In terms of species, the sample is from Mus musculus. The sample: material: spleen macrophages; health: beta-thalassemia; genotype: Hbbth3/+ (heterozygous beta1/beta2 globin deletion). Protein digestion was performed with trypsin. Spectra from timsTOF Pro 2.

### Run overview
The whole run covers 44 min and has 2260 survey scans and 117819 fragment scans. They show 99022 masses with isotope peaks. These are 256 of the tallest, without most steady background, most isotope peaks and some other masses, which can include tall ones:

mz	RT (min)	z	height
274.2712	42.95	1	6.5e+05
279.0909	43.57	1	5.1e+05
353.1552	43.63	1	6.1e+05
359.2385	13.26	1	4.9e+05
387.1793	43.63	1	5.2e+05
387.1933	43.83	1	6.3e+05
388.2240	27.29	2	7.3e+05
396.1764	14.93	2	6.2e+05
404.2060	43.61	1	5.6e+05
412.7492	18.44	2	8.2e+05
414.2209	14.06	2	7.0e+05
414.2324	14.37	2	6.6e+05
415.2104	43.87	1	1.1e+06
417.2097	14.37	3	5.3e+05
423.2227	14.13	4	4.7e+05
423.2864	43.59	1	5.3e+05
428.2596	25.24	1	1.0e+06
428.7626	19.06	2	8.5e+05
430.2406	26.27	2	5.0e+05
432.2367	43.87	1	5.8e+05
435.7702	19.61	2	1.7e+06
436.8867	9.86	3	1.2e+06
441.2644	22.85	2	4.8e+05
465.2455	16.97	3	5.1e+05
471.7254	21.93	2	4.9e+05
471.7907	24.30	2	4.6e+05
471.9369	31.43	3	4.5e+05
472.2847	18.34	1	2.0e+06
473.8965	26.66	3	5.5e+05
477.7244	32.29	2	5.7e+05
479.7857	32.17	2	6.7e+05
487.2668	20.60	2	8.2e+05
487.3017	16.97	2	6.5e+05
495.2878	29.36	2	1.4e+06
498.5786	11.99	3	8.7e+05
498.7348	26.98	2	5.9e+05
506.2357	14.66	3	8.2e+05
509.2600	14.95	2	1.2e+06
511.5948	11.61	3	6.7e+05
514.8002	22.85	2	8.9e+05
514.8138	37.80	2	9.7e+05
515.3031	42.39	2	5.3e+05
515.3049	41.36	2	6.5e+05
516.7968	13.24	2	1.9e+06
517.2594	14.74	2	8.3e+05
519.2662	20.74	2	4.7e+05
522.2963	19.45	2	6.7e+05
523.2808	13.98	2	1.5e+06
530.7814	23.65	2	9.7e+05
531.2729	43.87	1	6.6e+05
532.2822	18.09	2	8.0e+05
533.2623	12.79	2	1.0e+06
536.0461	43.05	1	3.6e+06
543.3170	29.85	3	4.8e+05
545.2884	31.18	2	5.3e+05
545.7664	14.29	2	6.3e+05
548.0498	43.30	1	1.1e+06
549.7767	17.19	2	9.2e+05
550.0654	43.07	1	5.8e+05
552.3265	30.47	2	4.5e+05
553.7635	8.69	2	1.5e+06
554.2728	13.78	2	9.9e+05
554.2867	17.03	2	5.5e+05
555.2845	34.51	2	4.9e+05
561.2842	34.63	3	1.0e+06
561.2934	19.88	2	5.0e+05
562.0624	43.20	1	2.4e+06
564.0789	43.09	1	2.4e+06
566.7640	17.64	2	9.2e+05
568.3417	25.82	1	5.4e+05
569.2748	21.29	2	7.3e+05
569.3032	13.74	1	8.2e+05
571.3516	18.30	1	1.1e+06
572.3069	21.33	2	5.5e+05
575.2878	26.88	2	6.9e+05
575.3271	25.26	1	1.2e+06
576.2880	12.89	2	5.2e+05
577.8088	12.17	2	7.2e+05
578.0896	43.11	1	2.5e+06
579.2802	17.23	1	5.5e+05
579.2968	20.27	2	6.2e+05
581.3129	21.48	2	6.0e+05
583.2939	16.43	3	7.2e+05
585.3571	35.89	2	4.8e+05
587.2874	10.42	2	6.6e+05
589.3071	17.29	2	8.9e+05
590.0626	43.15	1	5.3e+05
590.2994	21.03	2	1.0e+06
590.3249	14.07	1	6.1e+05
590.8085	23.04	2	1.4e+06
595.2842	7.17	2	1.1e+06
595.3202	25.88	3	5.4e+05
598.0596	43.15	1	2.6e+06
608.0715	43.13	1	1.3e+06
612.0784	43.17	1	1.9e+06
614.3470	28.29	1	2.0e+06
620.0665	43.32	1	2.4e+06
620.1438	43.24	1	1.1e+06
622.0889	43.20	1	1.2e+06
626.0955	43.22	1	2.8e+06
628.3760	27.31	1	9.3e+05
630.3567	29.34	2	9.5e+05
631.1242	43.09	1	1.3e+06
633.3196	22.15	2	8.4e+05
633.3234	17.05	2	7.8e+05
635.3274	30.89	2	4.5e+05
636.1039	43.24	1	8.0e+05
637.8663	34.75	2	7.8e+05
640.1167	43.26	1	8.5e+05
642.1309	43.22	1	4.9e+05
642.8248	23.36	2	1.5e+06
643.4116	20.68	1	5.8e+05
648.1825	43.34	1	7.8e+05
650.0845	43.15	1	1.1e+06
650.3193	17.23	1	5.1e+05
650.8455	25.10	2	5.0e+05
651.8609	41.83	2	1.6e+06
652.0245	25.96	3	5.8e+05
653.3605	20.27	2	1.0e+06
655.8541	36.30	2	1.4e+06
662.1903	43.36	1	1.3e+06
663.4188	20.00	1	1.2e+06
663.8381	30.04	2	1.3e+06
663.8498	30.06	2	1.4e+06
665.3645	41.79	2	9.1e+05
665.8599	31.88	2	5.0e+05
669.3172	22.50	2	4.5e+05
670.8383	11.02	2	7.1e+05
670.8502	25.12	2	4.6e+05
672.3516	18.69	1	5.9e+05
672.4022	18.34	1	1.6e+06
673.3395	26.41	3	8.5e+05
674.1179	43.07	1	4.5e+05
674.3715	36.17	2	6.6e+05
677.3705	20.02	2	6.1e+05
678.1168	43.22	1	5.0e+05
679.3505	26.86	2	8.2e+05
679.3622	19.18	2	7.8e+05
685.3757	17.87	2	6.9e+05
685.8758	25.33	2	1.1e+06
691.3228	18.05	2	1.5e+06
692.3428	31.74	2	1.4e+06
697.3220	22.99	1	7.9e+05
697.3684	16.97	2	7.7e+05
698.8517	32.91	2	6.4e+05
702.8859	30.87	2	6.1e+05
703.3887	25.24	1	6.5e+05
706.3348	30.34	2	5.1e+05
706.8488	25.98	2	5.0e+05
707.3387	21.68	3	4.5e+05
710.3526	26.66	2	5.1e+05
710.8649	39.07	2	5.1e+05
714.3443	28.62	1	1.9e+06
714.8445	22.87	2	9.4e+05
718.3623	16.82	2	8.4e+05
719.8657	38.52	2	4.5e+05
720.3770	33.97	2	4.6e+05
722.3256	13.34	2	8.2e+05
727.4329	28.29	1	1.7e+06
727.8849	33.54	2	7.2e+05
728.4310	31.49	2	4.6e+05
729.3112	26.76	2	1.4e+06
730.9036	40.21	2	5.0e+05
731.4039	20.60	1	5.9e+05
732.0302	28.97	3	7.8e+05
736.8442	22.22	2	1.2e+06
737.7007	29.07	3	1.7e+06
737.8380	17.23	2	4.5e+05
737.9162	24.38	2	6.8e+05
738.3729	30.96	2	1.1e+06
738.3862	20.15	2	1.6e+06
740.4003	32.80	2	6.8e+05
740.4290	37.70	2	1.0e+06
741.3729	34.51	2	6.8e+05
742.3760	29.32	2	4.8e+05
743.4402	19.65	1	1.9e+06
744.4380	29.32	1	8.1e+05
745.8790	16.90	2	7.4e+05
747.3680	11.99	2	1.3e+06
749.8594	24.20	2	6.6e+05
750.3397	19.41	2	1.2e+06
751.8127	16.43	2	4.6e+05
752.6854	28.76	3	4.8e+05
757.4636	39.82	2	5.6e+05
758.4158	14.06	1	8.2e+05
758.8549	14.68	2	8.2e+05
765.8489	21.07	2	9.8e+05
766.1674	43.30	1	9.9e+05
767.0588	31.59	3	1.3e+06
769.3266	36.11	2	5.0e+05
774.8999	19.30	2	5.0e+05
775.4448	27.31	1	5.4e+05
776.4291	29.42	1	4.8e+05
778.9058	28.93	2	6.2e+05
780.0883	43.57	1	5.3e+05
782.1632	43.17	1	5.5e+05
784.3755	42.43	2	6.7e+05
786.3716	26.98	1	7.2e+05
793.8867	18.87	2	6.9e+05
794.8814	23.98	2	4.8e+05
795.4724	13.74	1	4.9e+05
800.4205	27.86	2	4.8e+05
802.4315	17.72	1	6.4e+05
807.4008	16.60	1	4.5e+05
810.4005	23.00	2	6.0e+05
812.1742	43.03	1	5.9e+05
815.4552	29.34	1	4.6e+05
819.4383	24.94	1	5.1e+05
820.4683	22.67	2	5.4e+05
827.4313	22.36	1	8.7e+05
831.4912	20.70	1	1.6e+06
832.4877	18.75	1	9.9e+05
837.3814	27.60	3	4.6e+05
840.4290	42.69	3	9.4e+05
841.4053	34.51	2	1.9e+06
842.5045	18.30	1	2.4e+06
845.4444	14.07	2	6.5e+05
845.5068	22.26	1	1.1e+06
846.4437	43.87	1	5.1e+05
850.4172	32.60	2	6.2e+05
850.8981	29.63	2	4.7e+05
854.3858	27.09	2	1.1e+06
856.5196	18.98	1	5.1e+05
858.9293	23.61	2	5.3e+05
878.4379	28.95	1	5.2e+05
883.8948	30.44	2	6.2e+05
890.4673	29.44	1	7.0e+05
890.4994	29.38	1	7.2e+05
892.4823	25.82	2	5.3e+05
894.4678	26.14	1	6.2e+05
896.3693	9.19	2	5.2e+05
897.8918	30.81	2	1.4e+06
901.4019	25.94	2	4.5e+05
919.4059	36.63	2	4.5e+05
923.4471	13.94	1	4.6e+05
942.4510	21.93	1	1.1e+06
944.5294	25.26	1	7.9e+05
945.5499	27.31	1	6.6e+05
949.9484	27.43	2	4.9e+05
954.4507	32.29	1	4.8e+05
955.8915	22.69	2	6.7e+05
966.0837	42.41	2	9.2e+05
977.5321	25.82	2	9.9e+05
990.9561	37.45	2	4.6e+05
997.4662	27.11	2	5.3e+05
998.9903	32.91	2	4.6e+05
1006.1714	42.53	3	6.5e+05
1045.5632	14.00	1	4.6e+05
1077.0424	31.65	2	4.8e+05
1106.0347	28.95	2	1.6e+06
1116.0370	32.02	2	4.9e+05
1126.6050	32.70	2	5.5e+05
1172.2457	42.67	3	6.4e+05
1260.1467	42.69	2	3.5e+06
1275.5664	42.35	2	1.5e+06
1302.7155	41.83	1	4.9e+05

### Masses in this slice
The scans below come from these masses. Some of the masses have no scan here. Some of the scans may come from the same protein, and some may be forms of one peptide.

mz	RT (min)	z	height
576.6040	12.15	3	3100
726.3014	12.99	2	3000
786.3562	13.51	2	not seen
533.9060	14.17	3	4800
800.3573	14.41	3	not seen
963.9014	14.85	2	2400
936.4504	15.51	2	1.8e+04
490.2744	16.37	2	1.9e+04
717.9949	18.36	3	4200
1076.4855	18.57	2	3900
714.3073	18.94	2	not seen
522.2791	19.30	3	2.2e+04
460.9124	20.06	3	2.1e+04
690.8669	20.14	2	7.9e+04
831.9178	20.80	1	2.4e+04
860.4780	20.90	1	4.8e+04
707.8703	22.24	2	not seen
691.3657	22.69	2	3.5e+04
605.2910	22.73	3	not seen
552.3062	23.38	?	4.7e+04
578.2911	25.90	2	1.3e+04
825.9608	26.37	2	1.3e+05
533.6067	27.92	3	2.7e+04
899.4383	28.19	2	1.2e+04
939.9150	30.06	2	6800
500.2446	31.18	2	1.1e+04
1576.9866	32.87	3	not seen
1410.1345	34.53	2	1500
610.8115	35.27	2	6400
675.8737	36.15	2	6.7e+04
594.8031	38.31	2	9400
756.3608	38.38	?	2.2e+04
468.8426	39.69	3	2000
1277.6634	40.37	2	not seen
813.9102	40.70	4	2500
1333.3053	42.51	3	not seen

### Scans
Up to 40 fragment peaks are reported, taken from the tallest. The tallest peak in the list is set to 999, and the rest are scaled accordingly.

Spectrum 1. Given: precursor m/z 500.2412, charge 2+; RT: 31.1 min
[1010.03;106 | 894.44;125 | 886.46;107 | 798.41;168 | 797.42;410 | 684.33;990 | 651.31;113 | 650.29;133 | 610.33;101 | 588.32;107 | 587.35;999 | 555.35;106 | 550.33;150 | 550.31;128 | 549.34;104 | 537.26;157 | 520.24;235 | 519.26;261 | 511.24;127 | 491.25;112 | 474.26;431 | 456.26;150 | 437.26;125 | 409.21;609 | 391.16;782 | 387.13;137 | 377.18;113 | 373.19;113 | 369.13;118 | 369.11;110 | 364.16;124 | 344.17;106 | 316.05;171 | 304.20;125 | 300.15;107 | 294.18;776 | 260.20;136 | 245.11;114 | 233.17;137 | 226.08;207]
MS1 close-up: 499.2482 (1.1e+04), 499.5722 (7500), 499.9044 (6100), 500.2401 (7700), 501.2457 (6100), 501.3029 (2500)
Sequence: DSLFQDFK
Certainty: 0.99
Other possibilities: none
Peak identities:
294.18,y(2)
391.16,int FQD
409.21,y(3)
519.26,y(4)-H2O
520.24,y(4)-NH3
537.26,y(4)
684.33,y(5)
797.42,y(6)

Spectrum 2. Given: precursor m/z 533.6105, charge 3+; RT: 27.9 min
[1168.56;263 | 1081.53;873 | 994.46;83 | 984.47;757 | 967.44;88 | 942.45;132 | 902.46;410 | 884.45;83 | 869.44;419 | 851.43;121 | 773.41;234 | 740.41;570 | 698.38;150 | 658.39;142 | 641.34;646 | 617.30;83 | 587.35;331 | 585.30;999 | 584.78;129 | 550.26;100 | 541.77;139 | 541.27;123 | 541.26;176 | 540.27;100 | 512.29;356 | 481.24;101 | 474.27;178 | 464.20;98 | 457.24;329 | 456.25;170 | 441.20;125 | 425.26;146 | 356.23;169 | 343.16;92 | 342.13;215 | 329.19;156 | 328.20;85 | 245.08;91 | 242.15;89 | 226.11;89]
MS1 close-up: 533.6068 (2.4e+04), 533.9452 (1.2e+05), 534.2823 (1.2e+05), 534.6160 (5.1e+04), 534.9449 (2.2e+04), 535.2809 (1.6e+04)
Sequence: IIGFSPDEVESIHR
Certainty: 0.99
Other possibilities: none
Peak identities:
245.08,int DE
342.13,int PDE
425.26,y(3)
441.20,int PDEV
512.29,y(4)
541.27,y(9)++
541.77,y(9)++ 13C
584.78,y(10)++
641.34,y(5)
740.41,y(6)
851.43,y(7)-H2O
869.44,y(7)
967.44,y(8)-NH3
984.47,y(8)
1081.53,y(9)
1168.56,y(10)
Further peaks fit a co-eluting peptide: NKLNDLEDALQQAK/3 at m/z 533.94, with b(3) 356.23, y(4) 474.27, b(5) 585.30, y(6) 658.39, b(6) 698.38, y(7) 773.41, y(8) 902.46, b(8) 942.45

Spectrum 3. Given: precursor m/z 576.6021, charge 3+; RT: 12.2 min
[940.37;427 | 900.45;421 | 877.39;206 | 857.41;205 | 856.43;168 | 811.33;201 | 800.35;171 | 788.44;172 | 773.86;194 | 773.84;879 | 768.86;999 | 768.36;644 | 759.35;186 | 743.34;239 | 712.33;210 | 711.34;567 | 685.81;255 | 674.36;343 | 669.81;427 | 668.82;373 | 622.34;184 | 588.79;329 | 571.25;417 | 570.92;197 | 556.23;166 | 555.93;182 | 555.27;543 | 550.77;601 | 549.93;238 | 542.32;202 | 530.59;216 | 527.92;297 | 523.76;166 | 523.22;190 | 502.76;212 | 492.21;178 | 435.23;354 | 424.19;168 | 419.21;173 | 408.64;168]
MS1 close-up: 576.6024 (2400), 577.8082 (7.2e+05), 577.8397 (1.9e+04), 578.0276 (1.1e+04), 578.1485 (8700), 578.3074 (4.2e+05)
Sequence: KNM(+15.99)YEEEINETRR
Certainty: 0.99
Other possibilities: none
Peak identities:
523.76,y(8)++
570.92,precursor-NH3+++
669.81,y(10)++
711.34,y(11)-CH4SO++
743.34,y(11)++
768.36,y(12)-CH4SO++
768.86,y(12)-CH4SO++ 13C
788.44,y(6)
800.35,y(12)++
811.33,b(6)
900.45,y(7)-NH3
940.37,b(7)

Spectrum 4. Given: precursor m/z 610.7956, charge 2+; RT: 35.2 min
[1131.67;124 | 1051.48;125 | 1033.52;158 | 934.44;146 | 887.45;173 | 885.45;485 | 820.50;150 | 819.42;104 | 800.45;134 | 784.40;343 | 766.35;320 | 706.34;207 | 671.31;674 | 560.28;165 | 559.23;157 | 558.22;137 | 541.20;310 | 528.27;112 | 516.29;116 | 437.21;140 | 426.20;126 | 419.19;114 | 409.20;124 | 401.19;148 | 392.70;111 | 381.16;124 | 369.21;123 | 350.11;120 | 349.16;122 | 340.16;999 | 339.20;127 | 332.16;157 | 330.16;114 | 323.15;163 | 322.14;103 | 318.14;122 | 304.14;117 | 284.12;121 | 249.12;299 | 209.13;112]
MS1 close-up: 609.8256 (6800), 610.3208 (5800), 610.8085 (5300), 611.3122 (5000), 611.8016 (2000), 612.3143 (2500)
Sequence: STFTLLW(+31.99)PSH
Certainty: 0.90
Other possibilities: none
Peak identities:
318.14,b(3)-H2O
340.16,y(3)
392.70,y(6)++
419.19,b(4)-H2O
437.21,b(4)
558.22,y(4)
671.31,y(5)
784.40,y(6)
885.45,y(7)

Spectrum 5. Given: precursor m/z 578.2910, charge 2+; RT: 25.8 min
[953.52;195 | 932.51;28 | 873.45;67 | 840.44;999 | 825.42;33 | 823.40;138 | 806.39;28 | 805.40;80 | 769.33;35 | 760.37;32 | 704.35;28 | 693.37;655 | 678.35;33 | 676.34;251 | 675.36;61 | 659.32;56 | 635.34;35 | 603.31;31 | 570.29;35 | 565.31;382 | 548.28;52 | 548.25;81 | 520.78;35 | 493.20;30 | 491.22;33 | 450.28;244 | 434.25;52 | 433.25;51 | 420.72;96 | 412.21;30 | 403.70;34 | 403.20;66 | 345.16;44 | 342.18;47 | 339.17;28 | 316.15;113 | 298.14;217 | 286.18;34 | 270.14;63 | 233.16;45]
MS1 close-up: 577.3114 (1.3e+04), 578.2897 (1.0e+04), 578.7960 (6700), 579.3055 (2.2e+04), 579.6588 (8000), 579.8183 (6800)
Against scan 1, this peptide measures about 156.10 Da heavier. Moved by the same mass: that scan's y(2) to 450.28 (y(3) here), y(3) to 565.31 (y(4) here), y(4) to 693.37 (y(5) here), y(5) to 840.44 (y(6) here), y(6) to 953.52 (y(7) here).
Sequence: DSLFQDFKR
Certainty: 0.99
Other possibilities: none
Peak identities:
286.18,y(2)-NH3
298.14,b(3)-H2O
316.15,b(3)
412.21,y(6)-NH3++
420.72,y(6)++
433.25,y(3)-NH3
450.28,y(3)
520.78,y(8)++
548.28,y(4)-NH3
565.31,y(4)
675.36,y(5)-H2O
676.34,y(5)-NH3
693.37,y(5)
823.40,y(6)-NH3
840.44,y(6)
953.52,y(7)

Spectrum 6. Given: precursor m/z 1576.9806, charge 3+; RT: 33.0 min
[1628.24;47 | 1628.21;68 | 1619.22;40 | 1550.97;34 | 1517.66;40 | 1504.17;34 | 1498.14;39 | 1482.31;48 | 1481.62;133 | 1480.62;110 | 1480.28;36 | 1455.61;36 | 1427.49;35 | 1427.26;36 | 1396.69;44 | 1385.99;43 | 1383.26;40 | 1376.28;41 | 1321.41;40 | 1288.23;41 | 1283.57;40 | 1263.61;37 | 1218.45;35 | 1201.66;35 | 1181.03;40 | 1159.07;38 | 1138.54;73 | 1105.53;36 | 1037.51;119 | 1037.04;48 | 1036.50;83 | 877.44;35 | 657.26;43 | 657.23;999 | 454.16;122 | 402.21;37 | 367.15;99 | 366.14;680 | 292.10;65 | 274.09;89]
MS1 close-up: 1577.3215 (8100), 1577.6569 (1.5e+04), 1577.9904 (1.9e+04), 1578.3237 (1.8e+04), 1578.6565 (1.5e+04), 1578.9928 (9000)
Sequence: unassigned

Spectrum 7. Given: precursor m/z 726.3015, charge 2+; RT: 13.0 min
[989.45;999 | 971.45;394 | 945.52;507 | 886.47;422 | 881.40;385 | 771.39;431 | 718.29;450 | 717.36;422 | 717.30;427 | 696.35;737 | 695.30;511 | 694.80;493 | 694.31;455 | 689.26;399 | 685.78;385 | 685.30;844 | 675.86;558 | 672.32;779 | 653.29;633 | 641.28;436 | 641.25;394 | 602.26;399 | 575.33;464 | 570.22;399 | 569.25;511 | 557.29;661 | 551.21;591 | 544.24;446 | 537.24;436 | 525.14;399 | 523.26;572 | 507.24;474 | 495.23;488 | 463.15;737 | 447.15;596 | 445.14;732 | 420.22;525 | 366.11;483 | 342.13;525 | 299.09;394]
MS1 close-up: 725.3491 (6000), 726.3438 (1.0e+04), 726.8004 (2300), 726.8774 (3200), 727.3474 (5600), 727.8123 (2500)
Sequence: EDAM(+15.99)AM(+15.99)VDHC(+57.02)LK
Certainty: 0.90
Other possibilities: none
Peak identities:
366.11,int M(+15.99)AM(+15.99)
445.14,b(4)-H2O
463.15,b(4)
495.23,y(8)++
557.29,y(4)
672.32,y(5)
717.30,precursor-H2O++
771.39,y(6)
971.45,y(8)-H2O
989.45,y(8)

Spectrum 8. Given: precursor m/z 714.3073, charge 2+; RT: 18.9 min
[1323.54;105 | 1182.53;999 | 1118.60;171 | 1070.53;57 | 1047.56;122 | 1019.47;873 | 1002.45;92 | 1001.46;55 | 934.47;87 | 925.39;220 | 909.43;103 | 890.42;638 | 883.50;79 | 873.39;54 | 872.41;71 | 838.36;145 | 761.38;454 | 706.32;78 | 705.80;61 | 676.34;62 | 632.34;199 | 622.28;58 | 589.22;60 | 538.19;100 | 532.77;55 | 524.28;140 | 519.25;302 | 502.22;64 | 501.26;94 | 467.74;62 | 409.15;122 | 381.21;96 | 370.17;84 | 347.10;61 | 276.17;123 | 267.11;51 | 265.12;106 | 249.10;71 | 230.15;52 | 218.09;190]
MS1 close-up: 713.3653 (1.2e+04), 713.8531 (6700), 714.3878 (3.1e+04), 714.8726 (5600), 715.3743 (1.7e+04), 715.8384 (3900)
Sequence: NMYEEEINETR
Certainty: 0.99
Other possibilities: none
Peak identities:
218.09,a(2)
276.17,y(2)
409.15,b(3)
502.22,y(4)-NH3
519.25,y(4)
538.19,b(4)
632.34,y(5)
705.80,precursor-NH3++
761.38,y(6)
872.41,y(7)-H2O
873.39,y(7)-NH3
890.42,y(7)
1001.46,y(8)-H2O
1002.45,y(8)-NH3
1019.47,y(8)
1182.53,y(9)

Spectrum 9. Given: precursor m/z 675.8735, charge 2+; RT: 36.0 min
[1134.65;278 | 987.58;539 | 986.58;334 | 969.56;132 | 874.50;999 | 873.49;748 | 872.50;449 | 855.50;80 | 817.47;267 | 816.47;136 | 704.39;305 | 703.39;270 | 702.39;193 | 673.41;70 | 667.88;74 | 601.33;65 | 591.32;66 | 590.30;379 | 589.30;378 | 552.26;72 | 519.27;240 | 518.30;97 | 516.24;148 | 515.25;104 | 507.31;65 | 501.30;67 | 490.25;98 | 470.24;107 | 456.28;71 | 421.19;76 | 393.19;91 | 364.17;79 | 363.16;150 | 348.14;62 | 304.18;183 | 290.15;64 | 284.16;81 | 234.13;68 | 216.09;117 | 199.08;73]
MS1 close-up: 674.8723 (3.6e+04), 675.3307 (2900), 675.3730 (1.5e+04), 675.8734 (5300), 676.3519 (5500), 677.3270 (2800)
Sequence: FSWLIRLC(+57.02)QK
Certainty: 0.25
Other possibilities: FSWLLRLC(+57.02)QK (prob. 0.25)
These differ only by I and L, which have the same mass.
Peak identities (best match):
393.19,a(3)
421.19,b(3)
704.39,y(5)
817.47,y(6)

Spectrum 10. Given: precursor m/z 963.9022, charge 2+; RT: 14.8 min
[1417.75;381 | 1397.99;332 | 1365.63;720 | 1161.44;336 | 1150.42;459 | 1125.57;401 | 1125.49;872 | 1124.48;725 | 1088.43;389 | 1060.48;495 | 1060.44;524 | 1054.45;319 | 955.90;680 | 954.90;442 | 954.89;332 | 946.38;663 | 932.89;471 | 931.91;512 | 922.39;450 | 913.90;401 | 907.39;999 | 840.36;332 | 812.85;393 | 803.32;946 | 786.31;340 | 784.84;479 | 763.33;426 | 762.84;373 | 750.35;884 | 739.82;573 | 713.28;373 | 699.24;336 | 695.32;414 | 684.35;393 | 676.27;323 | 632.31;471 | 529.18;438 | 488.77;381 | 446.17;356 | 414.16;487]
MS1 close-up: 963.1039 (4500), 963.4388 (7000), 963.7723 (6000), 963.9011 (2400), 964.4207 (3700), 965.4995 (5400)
Sequence: NTSEQDQPM(+31.99)GGWEM(+15.99)IR
Certainty: 0.20
Other possibilities: NTSEQDQPMGGW(+31.99)EM(+15.99)IR (prob. 0.10); NTSEQDQPM(+31.99)GGW(+15.99)EMIR (prob. 0.05)
The fragments leave the site open.
Peak identities (best match):
414.16,b(4)-H2O
739.82,y(12)-NH3++
750.35,y(5)
803.32,b(7)
812.85,y(13)++
954.90,precursor-H2O++
1124.48,y(9)
1125.49,y(9) 13C

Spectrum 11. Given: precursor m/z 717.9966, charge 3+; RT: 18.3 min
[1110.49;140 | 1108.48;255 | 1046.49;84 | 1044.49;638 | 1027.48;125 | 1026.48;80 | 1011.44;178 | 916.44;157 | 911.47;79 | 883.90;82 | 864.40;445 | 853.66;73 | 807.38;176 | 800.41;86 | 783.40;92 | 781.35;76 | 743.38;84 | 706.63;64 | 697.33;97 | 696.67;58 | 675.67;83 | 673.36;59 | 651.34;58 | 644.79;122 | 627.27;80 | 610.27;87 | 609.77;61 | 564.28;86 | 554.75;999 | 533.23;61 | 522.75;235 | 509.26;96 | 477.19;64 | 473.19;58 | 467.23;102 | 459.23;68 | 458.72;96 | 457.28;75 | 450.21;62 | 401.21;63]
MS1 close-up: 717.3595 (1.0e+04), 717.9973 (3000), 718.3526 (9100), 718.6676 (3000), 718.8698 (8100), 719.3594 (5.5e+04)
Sequence: LKNTSEQDQPM(+15.99)GGWEM(+15.99)IR
Certainty: 0.99
Other possibilities: none
Peak identities:
401.21,b(7)++
450.21,b(8)-NH3++
457.28,b(4)
458.72,b(8)++
522.75,b(9)++
554.75,y(9)++
564.28,y(4)
609.77,y(10)-H2O++
610.27,y(10)-NH3++
644.79,b(11)++
673.36,b(6)
743.38,y(6)-CH4SO
783.40,b(7)-H2O
800.41,y(7)-CH4SO
807.38,y(6)
864.40,y(7)
916.44,b(8)
1011.44,y(8)
1026.48,b(9)-H2O
1027.48,b(9)-NH3
1044.49,b(9)
1108.48,y(9)

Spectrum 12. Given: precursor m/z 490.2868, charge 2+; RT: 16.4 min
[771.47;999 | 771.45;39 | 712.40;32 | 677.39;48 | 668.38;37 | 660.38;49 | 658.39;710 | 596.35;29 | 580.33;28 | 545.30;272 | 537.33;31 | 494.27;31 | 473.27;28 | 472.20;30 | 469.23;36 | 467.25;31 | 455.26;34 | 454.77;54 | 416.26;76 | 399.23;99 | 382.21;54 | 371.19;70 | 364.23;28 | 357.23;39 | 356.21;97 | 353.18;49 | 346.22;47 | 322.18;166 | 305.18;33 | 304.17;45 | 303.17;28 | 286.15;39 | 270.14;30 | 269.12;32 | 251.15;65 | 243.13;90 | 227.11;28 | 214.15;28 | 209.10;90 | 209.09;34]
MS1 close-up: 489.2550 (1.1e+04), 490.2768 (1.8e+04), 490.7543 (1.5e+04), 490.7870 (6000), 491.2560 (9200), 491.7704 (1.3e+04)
Sequence: AHLIELQR
Certainty: 0.99
Other possibilities: none
Peak identities:
209.10,b(2)
243.13,int IE
251.15,int HL
286.15,y(2)-NH3
303.17,y(2)
304.17,b(3)-H2O
322.18,b(3)
353.18,int ELQ-H2O
364.23,int HLI
371.19,int ELQ
399.23,y(3)-NH3
416.26,y(3)
454.77,y(7)++
545.30,y(4)
658.39,y(5)
677.39,b(6)
771.47,y(6)

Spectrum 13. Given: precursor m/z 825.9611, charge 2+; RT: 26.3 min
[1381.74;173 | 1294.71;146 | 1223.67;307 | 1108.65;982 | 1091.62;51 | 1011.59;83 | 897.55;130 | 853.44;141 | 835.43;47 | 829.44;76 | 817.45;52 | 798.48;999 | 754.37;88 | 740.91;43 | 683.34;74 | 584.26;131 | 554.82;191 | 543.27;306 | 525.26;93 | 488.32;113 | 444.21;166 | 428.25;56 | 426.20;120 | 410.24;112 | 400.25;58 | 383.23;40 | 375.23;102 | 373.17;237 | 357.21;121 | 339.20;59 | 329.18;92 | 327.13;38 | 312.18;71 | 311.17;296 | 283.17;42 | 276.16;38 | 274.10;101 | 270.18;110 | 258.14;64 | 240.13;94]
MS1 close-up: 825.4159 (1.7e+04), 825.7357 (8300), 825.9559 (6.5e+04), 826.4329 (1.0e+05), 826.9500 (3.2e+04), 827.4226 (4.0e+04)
Sequence: VAVSADPNVPNVIVTR
Certainty: 0.99
Other possibilities: none
Peak identities:
240.13,int AVS-H2O
258.14,int AVS
270.18,b(3)
274.10,int SAD
276.16,y(2)
311.17,int PNV
327.13,int DPN
329.18,int AVSA
339.20,b(4)-H2O
357.21,b(4)
373.17,int VSAD
375.23,y(3)
400.25,a(5)
410.24,b(5)-H2O
426.20,int DPNV
428.25,b(5)
488.32,y(4)
525.26,b(6)-H2O
543.27,b(6)
554.82,y(10)++
740.91,y(14)++
754.37,b(8)
798.48,y(7)
817.45,precursor-NH3++
835.43,b(9)-H2O
853.44,b(9)
897.55,y(8)
1011.59,y(9)
1091.62,y(10)-NH3
1108.65,y(10)
1223.67,y(11)
1294.71,y(12)
1381.74,y(13)

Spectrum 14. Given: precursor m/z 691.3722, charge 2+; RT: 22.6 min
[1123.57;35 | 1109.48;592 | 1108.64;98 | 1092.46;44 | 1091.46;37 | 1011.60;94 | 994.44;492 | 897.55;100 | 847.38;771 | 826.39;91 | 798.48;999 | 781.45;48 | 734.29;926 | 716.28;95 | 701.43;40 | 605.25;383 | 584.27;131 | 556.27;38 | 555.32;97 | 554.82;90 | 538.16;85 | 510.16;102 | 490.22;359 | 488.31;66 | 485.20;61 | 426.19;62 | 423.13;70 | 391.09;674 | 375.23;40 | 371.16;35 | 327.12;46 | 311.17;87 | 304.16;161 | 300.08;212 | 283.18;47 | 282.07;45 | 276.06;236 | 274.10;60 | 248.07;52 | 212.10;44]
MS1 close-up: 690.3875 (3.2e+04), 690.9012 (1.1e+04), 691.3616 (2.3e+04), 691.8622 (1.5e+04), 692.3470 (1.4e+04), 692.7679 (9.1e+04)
Relative to scan 13, this peptide measures about 269.18 Da lighter. Shared peaks include that scan's y(3), y(4), y(7), y(8), y(9), y(10) and y(10)++. Moved by the same mass: scan 13's b(6) to 274.10 (b(3) here), b(8) to 485.20 (b(5) here), b(9) to 584.27 (b(6) here).
Sequence: SADPNVPNVIVTR
Certainty: 0.99
Other possibilities: none
Peak identities:
274.10,b(3)
311.17,int PNV
371.16,b(4)
375.23,y(3)
426.19,int DPNV
485.20,b(5)
488.31,y(4)
554.82,y(10)++
555.32,y(10)++ 13C
556.27,a(6)
584.27,b(6)
701.43,y(6)
781.45,y(7)-NH3
798.48,y(7)
897.55,y(8)
1011.60,y(9)
1108.64,y(10)

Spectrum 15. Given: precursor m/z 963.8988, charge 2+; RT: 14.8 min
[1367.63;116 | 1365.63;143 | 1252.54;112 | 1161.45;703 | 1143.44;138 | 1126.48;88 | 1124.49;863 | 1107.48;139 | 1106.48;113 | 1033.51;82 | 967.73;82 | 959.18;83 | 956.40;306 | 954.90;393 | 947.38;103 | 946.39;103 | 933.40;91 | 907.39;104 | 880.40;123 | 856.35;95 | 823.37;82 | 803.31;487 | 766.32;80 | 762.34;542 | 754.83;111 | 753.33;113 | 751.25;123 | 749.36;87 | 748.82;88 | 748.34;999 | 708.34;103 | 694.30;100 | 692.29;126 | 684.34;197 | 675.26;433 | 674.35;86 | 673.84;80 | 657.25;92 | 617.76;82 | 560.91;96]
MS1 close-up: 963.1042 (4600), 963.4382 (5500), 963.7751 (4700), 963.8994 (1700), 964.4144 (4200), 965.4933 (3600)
Sequence: NTSEQDQPM(+15.99)GGW(+31.99)EMIR
Certainty: 0.20
Other possibilities: NTSEQDQPM(+15.99)GGWEM(+31.99)IR (prob. 0.15)
The fragments leave the site open.
Peak identities (best match):
617.76,y(10)-H2O++
657.25,b(6)-H2O
675.26,b(6)
748.34,y(5)-H2O
803.31,b(7)
823.37,y(6)
856.35,y(14)++
880.40,y(7)
954.90,precursor-H2O++
1106.48,y(9)-H2O
1107.48,y(9)-H2O 13C
1124.49,y(9)
1143.44,b(11)-H2O
1161.45,b(11)
1252.54,y(10)

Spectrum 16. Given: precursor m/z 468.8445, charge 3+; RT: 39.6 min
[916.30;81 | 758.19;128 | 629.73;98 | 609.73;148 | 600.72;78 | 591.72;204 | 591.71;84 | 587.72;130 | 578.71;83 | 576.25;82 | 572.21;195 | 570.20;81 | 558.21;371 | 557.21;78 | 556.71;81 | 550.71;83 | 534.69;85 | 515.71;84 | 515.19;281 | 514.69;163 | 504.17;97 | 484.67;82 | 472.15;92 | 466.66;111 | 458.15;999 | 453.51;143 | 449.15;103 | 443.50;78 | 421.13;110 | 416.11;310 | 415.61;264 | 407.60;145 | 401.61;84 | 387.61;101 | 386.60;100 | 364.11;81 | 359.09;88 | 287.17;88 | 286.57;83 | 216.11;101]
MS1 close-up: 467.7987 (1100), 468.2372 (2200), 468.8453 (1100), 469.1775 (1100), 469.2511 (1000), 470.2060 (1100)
Sequence: not identified

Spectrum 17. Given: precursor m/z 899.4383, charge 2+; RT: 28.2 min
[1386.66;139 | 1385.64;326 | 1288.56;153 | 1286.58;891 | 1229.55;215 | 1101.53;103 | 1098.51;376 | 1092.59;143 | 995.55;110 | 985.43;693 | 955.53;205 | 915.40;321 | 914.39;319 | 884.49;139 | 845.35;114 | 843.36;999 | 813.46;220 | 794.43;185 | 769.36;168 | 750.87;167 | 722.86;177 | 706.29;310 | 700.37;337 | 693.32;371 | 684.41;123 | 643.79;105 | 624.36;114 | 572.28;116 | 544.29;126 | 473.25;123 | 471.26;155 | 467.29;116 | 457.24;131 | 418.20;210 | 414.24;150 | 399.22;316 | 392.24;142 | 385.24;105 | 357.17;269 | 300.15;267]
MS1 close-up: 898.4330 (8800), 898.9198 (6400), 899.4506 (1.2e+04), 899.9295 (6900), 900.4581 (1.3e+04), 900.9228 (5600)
Sequence: IGELVGMLAAHC(+57.02)QGEGR
Certainty: 0.99
Other possibilities: none
Peak identities:
418.20,y(4)
643.79,y(12)++
693.32,y(13)++
700.37,b(7)
706.29,y(6)
813.46,b(8)
843.36,y(7)
884.49,b(9)
914.39,y(8)
915.40,y(8) 13C
955.53,b(10)
985.43,y(9)
1092.59,b(11)
1098.51,y(10)
1229.55,y(11)
1286.58,y(12)
1385.64,y(13)

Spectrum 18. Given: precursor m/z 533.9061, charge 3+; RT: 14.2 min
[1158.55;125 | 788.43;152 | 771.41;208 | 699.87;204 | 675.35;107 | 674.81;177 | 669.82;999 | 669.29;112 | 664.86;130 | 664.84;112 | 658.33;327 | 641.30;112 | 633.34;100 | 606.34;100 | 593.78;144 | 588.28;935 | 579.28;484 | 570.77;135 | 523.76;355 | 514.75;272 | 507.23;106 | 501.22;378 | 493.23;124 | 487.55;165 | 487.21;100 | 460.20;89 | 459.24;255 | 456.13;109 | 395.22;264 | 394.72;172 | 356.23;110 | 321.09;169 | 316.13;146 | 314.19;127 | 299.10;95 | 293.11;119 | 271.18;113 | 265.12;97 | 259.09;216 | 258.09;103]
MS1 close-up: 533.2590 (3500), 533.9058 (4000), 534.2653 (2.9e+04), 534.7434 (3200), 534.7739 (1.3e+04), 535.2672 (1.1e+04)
Against scan 3, the neutral mass is about 128.09 Da lighter. Recurring here: scan 3's y(6), y(8)++ and y(10)++.
Sequence: NM(+15.99)YEEEINETRR
Certainty: 0.99
Other possibilities: none
Peak identities:
259.09,int EE
314.19,y(2)-NH3
394.72,y(6)++
459.24,y(7)++
501.22,int EEEI
514.75,y(8)-H2O++
523.76,y(8)++
579.28,y(9)-H2O++
588.28,y(9)++
658.33,y(5)-NH3
669.82,y(10)++
675.35,y(5)
771.41,y(6)-NH3
788.43,y(6)
1158.55,y(9)-NH3

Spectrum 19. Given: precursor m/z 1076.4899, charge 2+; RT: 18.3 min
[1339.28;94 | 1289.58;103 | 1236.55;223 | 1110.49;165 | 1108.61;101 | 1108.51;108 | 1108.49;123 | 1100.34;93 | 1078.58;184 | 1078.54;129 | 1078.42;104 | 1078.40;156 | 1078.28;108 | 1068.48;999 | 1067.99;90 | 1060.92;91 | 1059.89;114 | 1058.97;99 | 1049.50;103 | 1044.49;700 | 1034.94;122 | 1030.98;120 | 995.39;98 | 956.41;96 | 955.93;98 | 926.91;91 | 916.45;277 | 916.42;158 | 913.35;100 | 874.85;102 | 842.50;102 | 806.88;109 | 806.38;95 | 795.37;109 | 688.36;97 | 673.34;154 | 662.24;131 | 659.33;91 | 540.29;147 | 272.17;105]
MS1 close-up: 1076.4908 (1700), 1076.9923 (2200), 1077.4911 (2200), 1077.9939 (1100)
The same neutral mass as scan 11, at another charge and at about the same time. Shared peaks include scan 11's b(6), b(9) and y(9).
Sequence: LKNTSEQDQPM(+15.99)GGWEM(+15.99)IR
Certainty: 0.60
Other possibilities: none
Peak identities:
673.34,b(6)
1044.49,b(9)
1067.99,precursor-NH3++
1108.49,y(9)
1236.55,y(10)

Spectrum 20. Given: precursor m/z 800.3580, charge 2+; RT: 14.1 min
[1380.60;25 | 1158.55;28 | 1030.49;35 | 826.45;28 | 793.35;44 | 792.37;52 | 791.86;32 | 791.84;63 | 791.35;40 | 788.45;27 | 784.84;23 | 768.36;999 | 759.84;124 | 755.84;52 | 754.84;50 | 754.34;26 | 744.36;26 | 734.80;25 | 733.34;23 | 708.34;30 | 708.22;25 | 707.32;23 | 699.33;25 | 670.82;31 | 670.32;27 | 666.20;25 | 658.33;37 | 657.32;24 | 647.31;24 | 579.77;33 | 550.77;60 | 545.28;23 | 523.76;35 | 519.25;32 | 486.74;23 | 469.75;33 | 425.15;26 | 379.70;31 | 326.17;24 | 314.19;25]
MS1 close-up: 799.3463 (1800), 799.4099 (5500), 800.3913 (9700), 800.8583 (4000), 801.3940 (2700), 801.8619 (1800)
Sequence: NM(+15.99)YEEEINETRR
Certainty: 0.90
Other possibilities: none
Peak identities:
314.19,y(2)-NH3
425.15,b(3)
523.76,y(8)++
579.77,y(9)-NH3++
658.33,y(5)-NH3
666.20,b(5)-NH3
768.36,precursor-CH4SO++
788.45,y(6)
791.35,precursor-H2O++
791.84,precursor-NH3++
1158.55,y(9)-NH3

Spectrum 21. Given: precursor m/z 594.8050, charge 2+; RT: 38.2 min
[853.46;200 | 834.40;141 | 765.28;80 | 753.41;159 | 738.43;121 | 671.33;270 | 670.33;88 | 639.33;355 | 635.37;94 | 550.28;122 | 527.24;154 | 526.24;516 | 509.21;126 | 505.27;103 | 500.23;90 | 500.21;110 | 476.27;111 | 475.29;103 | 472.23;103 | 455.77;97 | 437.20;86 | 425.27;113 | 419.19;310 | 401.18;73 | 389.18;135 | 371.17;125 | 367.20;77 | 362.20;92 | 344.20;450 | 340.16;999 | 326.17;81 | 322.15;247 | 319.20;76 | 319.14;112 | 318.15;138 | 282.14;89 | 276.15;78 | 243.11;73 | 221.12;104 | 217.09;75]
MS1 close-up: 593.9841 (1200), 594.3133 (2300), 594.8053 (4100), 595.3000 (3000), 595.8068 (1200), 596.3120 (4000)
Against scan 4, the neutral mass is about 31.98 Da lighter. Shared peaks include that scan's b(4) and y(3). Moved by the same mass: that scan's y(4) to 526.24, y(5) to 639.33, y(7) to 853.46.
Sequence: STFTLLWPSH
Certainty: 0.99
Other possibilities: none
Peak identities:
243.11,y(2)
318.15,b(3)-H2O
322.15,y(3)-H2O
340.16,y(3)
371.17,int WPS
419.19,b(4)-H2O
437.20,b(4)
475.29,int FTLL
526.24,y(4)
550.28,b(5)
639.33,y(5)
853.46,y(7)

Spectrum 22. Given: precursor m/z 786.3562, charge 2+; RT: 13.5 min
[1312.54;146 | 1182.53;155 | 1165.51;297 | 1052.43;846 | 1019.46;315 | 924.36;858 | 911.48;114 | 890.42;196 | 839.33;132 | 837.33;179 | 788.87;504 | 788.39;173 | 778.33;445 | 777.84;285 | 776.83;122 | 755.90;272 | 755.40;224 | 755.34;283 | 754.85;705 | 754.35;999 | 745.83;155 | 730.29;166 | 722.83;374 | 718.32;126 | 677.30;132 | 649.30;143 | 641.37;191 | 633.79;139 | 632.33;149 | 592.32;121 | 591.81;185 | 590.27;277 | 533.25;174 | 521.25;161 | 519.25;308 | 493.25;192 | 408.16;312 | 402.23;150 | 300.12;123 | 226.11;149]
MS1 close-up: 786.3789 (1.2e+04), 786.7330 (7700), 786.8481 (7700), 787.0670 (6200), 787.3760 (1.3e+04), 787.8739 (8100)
Relative to scan 8, this peptide measures about 144.10 Da heavier. Recurring here: scan 8's y(4), y(5), y(7), y(8) and y(9).
Sequence: KNM(+15.99)YEEEINETR
Certainty: 0.90
Other possibilities: none
Peak identities:
226.11,b(2)-NH3
519.25,y(4)
632.33,y(5)
754.35,precursor-CH4SO++
777.84,precursor-NH3++
778.33,precursor-NH3++ 13C
890.42,y(7)
1019.46,y(8)
1165.51,y(9)-NH3
1182.53,y(9)
1312.54,y(10)-NH3
Further peaks fit a co-eluting peptide: LM(+15.99)M(+15.99)LQSC(+57.02)SGPTC(+57.02)R/2 at m/z 786.84, with b(4) 521.25, y(4) 533.25, y(5) 590.27, b(5) 649.30, y(6) 677.30, y(7) 837.33, y(8) 924.36, y(9) 1052.43

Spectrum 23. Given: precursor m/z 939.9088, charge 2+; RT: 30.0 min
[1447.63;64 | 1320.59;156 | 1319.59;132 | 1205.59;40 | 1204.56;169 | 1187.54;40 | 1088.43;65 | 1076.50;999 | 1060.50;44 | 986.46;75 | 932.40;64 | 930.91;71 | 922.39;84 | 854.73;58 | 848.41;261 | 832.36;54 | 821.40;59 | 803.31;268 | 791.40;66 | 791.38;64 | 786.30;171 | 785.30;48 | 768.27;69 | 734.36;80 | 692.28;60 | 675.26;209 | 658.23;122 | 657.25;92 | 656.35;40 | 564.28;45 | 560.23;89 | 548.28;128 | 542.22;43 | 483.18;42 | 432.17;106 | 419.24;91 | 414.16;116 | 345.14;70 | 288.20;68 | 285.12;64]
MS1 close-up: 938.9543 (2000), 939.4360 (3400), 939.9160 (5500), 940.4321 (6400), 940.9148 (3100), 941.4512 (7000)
Sequence: NTSEQDQPMGGWEMIR
Certainty: 0.99
Other possibilities: none
Peak identities:
285.12,b(3)-H2O
288.20,y(2)
345.14,int SEQ
414.16,b(4)-H2O
419.24,y(3)
432.17,b(4)
542.22,b(5)-H2O
548.28,y(4)
560.23,b(5)
657.25,b(6)-H2O
658.23,b(6)-NH3
675.26,b(6)
734.36,y(5)
785.30,b(7)-H2O
786.30,b(7)-NH3
791.38,y(6)
803.31,b(7)
832.36,y(14)++
848.41,y(7)
930.91,precursor-H2O++
1076.50,y(9)
1088.43,b(10)
1187.54,y(10)-NH3
1204.56,y(10)
1319.59,y(11)
1320.59,y(11) 13C
1447.63,y(12)

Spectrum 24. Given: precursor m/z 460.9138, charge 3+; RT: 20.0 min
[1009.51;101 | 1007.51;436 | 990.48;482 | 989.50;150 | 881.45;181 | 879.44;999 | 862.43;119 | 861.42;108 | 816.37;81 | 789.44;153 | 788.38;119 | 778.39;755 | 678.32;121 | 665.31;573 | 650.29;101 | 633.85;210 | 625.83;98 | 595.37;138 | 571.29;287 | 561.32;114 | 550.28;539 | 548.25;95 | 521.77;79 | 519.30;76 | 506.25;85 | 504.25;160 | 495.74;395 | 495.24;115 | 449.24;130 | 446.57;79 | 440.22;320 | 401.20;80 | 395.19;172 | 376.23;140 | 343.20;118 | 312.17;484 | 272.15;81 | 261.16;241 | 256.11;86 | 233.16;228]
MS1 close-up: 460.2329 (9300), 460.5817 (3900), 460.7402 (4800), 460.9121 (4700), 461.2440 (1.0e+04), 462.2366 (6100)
Sequence: IFLQTLDTHHR
Certainty: 0.99
Other possibilities: none
Peak identities:
233.16,a(2)
261.16,b(2)
312.17,y(2)
343.20,int LQT
440.22,y(7)++
449.24,y(3)
495.24,y(8)-H2O++
495.74,y(8)-NH3++
504.25,y(8)++
550.28,y(4)
625.83,y(10)-NH3++
665.31,y(5)
778.39,y(6)
861.42,y(7)-H2O
862.43,y(7)-NH3
879.44,y(7)
989.50,y(8)-H2O
990.48,y(8)-NH3
1007.51,y(8)

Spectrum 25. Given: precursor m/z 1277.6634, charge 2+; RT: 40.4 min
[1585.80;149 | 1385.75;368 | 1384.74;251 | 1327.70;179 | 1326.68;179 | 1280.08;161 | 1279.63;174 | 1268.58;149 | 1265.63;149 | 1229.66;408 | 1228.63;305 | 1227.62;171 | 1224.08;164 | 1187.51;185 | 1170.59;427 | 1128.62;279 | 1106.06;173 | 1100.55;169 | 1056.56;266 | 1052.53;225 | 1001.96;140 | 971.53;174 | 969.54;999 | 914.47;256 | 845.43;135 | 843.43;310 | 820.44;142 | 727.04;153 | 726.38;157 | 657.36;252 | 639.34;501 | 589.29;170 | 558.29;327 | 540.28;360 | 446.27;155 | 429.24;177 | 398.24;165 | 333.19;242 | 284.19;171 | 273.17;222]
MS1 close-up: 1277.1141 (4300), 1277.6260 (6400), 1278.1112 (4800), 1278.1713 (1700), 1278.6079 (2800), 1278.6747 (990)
Sequence: AGQTVTVWAANAGVTASPPTDLIWK
Certainty: 0.90
Other possibilities: none
Peak identities:
333.19,y(2)
446.27,y(3)
540.28,b(6)-H2O
558.29,b(6)
639.34,b(7)-H2O
657.36,b(7)
726.38,int PTDLIW
843.43,b(8)
914.47,b(9)
969.54,y(8)
1056.56,y(9)
1170.59,b(12)
1227.62,b(13)
1228.63,y(11)
1326.68,b(14)
1384.74,y(13)
1385.75,y(13) 13C
1585.80,b(17)

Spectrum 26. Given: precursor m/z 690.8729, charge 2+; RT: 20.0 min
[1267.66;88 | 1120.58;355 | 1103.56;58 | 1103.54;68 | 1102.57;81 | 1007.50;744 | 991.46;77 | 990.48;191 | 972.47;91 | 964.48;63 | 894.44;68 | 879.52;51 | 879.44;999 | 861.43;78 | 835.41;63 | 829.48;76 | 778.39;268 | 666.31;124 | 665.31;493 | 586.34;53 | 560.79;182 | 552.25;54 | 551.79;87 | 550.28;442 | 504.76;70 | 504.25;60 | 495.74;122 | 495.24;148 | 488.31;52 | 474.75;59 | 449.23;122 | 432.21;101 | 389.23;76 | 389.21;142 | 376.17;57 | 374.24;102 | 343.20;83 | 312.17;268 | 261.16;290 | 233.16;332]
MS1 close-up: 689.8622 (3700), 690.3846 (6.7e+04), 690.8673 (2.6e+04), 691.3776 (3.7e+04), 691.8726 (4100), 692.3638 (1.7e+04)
The same neutral mass as scan 24, in a different charge state and at about the same time. Shared peaks include that scan's y(2), y(3), y(4), y(5), y(6), y(7), y(8) and y(8)++.
Sequence: IFLQTLDTHHR
Certainty: 0.99
Other possibilities: none
Peak identities:
233.16,a(2)
261.16,b(2)
312.17,y(2)
343.20,int LQT
374.24,b(3)
376.17,int THH
389.21,int FLQ
432.21,y(3)-NH3
449.23,y(3)
495.24,y(8)-H2O++
495.74,y(8)-NH3++
504.25,y(8)++
550.28,y(4)
551.79,y(9)-H2O++
560.79,y(9)++
665.31,y(5)
778.39,y(6)
861.43,y(7)-H2O
879.44,y(7)
990.48,y(8)-NH3
1007.50,y(8)
1102.57,y(9)-H2O
1103.56,y(9)-NH3
1120.58,y(9)
1267.66,y(10)

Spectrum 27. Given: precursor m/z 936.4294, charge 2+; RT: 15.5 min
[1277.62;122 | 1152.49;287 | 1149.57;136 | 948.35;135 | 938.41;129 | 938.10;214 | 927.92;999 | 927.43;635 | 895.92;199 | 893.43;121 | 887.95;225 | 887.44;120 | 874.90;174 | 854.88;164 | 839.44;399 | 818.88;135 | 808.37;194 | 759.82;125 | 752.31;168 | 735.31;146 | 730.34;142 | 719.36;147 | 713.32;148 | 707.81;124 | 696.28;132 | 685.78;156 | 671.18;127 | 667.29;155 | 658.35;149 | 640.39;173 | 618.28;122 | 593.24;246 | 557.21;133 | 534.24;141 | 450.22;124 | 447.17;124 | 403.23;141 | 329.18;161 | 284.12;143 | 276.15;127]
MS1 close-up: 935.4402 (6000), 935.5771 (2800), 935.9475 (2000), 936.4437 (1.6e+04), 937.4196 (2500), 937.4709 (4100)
Sequence: QGAGLNM(+15.99)GVHNALDSDEK
Certainty: 0.60
Other possibilities: none
Peak identities:
276.15,y(2)
593.24,y(5)
808.37,y(15)++
854.88,b(17)-NH3++
927.43,precursor-H2O++
927.92,precursor-NH3++

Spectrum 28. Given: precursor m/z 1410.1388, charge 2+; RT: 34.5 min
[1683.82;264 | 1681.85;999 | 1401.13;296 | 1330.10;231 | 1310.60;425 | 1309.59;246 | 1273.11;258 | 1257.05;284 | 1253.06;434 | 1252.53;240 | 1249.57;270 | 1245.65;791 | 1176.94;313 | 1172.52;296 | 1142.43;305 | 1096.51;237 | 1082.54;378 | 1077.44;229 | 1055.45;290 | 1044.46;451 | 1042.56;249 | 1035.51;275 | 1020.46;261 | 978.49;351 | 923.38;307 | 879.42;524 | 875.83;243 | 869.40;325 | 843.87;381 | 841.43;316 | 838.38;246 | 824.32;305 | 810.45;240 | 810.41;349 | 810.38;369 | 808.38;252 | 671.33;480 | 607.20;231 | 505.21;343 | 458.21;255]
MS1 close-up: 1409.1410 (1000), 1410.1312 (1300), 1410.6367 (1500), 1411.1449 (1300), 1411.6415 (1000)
Sequence: TTIPEEEEEEEEEPIGVAVEEERF
Certainty: 0.90
Other possibilities: none
Peak identities:
671.33,b(6)
808.38,y(6)
879.42,y(7)
978.49,y(8)
1035.51,y(9)
1245.65,y(11)
1252.53,y(21)++
1401.13,precursor-H2O++

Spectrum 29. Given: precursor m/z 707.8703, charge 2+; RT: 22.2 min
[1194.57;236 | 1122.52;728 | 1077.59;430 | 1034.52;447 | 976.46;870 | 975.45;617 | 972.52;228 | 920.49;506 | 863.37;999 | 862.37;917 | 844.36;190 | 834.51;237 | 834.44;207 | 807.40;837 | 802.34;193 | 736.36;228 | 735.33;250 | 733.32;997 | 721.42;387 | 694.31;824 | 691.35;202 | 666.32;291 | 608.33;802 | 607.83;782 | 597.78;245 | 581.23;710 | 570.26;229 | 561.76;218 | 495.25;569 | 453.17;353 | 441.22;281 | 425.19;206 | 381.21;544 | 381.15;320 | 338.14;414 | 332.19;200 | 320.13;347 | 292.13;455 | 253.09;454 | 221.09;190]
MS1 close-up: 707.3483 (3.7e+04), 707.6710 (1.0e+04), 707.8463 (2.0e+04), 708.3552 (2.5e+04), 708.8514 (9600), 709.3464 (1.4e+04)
Sequence: AEHDQLLLNYAK
Certainty: 0.99
Other possibilities: none
Peak identities:
253.09,int HD
320.13,b(3)-H2O
338.14,b(3)
381.15,int HDQ
381.21,y(3)
453.17,b(4)
495.25,y(4)
581.23,b(5)
607.83,y(10)++
608.33,y(5)
694.31,b(6)
721.42,y(6)
807.40,b(7)
834.51,y(7)
920.49,b(8)
1034.52,b(9)
1077.59,y(9)
Further peaks fit a co-eluting peptide: GYAFIEYEHER/2 at m/z 707.32, with b(2) 221.09, b(3) 292.13, y(3) 441.22, y(4) 570.26, y(5) 733.32, y(6) 862.37, y(7) 975.45, y(8) 1122.52

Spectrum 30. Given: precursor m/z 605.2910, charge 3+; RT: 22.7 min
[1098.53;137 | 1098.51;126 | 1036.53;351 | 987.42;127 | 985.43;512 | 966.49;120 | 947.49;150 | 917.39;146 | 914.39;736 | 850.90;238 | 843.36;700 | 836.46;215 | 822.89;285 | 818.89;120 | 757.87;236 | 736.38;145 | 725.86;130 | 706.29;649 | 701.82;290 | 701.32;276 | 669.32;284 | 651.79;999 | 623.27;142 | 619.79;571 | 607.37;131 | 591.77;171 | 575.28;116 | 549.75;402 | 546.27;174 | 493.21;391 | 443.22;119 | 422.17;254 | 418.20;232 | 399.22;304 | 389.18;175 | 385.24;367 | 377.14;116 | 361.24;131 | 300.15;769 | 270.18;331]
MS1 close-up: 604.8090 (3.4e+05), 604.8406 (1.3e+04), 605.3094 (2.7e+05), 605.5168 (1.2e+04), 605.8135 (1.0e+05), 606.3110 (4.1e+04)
Against scan 17, the neutral mass is about 15.99 Da heavier. Recurring here: that scan's y(4), y(6), y(7), y(8), y(9) and y(10). Moved by the same mass, divided by the ion's charge: scan 17's y(12)++ to 651.79, y(13)++ to 701.32.
Sequence: IGELVGM(+15.99)LAAHC(+57.02)QGEGR
Certainty: 0.99
Other possibilities: none
Peak identities:
270.18,int LVG
300.15,b(3)
399.22,int GELV
418.20,y(4)
422.17,y(7)++
493.21,y(9)++
546.27,y(5)
549.75,y(10)++
619.79,y(12)-CH4SO++
623.27,y(11)++
651.79,y(12)++
669.32,y(13)-CH4SO++
701.32,y(13)++
701.82,y(13)++ 13C
706.29,y(6)
757.87,y(14)++
818.89,y(16)-CH4SO++
843.36,y(7)
850.90,y(16)++
914.39,y(8)
985.43,y(9)
1098.51,y(10)

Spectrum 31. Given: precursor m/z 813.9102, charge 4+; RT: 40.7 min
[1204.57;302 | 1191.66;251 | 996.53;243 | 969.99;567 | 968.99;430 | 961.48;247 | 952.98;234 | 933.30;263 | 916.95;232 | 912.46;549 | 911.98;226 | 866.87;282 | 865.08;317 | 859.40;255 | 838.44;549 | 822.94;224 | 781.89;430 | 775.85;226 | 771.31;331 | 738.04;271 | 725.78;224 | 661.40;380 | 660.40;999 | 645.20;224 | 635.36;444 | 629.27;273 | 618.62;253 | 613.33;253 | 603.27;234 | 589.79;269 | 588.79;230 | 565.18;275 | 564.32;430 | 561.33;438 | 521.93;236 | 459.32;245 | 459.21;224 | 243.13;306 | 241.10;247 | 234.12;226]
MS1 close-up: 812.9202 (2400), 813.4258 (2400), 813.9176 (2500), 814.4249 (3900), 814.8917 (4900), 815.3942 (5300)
Sequence: KITAFVPNDGC(+57.02)LNFIEENDEVLVAGFGRK
Certainty: 0.90
Other possibilities: none
Peak identities:
561.33,b(5)
564.32,y(5)
635.36,y(6)
660.40,b(6)
781.89,y(14)++
838.44,y(15)++
865.08,y(23)+++
911.98,y(16)++
968.99,y(17)++

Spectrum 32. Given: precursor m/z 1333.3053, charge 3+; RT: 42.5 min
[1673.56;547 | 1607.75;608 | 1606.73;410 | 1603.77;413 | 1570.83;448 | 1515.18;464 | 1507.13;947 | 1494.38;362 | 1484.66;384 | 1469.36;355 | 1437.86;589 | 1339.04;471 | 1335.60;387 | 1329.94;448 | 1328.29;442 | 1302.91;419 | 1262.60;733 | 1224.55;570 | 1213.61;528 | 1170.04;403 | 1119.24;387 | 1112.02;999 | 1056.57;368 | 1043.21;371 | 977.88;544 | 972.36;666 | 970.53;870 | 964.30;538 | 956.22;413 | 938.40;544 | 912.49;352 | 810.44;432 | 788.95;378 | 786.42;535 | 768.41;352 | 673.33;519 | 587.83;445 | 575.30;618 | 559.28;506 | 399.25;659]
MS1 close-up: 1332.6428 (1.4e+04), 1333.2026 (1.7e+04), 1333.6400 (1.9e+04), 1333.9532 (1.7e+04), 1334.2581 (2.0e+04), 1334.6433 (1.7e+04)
Sequence: LTLAC(+57.02)GGIALNSFDDLNPDC(+57.02)LGHAELVYEYTLGEEK
Certainty: 0.60
Other possibilities: none
Peak identities:
399.25,b(4)
559.28,b(5)
575.30,y(5)
673.33,b(7)
768.41,b(8)-H2O
786.42,b(8)
970.53,b(10)
1112.02,y(19)++
1606.73,y(28)++

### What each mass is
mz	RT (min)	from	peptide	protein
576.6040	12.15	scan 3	KNM(+15.99)YEEEINETRR	Lmnb1
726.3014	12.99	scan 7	EDAM(+15.99)AM(+15.99)VDHC(+57.02)LK	Matr3
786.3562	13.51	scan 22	KNM(+15.99)YEEEINETR	Lmnb1
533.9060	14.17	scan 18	NM(+15.99)YEEEINETRR	Lmnb1
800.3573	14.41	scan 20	NM(+15.99)YEEEINETRR	Lmnb1
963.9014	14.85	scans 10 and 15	NTSEQDQPM(+15.99)GGW(+31.99)EMIR (only a guess)	Lmnb1, if the peptide is right
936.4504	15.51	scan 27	QGAGLNM(+15.99)GVHNALDSDEK (uncertain)	Myo1g, if the peptide is right
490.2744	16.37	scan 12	AHLIELQR	Myo1g
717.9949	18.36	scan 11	LKNTSEQDQPM(+15.99)GGWEM(+15.99)IR	Lmnb1
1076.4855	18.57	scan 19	LKNTSEQDQPM(+15.99)GGWEM(+15.99)IR (uncertain)	Lmnb1, if the peptide is right
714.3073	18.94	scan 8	NMYEEEINETR	Lmnb1
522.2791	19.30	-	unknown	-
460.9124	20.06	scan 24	IFLQTLDTHHR	Myo1g
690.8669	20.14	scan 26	IFLQTLDTHHR	Myo1g
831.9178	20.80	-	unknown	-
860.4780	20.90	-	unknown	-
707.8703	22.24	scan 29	AEHDQLLLNYAK	Lmnb1
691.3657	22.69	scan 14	SADPNVPNVIVTR	Arhgdia
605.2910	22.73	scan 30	IGELVGM(+15.99)LAAHC(+57.02)QGEGR	Myo1g
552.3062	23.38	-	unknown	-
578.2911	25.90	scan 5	DSLFQDFKR	Myo1g
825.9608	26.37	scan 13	VAVSADPNVPNVIVTR	Arhgdia
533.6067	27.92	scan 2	IIGFSPDEVESIHR	Myo1g
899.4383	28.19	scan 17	IGELVGMLAAHC(+57.02)QGEGR	Myo1g
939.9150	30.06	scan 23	NTSEQDQPMGGWEMIR	Lmnb1
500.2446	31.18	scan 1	DSLFQDFK	Myo1g
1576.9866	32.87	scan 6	unknown	-
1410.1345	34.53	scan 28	TTIPEEEEEEEEEPIGVAVEEERF	Lmnb1
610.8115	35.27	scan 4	STFTLLW(+31.99)PSH	Myo1g
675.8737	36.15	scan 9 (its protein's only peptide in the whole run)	FSWLIRLC(+57.02)QK (only a guess)	Predicted gene 3685 (A0AA74KSY8), if the peptide is right (rests on one peptide)
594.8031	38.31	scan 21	STFTLLWPSH	Myo1g
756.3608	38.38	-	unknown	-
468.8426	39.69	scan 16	unknown	-
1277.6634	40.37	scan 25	AGQTVTVWAANAGVTASPPTDLIWK	Lmnb1
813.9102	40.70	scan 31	KITAFVPNDGC(+57.02)LNFIEENDEVLVAGFGRK	Rps23
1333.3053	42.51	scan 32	LTLAC(+57.02)GGIALNSFDDLNPDC(+57.02)LGHAELVYEYTLGEEK (uncertain)	a variant or close relative of Cct6a, if the peptide is right

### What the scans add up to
- Scans 1, 2, 4, 5, 12, 17, 21, 24, 26 and 30: 7 peptides of Unconventional myosin-Ig (Myo1g, Q5SUA5). These scans cover residues 267-280, 488-498, 543-551, 756-763, 960-976 and 1015-1024 of its 1024 residues. Scan 27 may belong here too.
- Scans 3, 8, 11, 18, 20, 22, 23, 25, 28 and 29: 9 peptides of Lamin-B1 (Lmnb1, P14733). These scans cover residues 113-124, 210-222, 457-474, 493-517 and 549-572 of its 588 residues. Scans 10, 15 and 19 may belong here too.
- Scans 13 and 14: 2 peptides of Rho GDP-dissociation inhibitor 1 (Arhgdia, Q99PT1). These scans cover residues 59-74 of its 204 residues.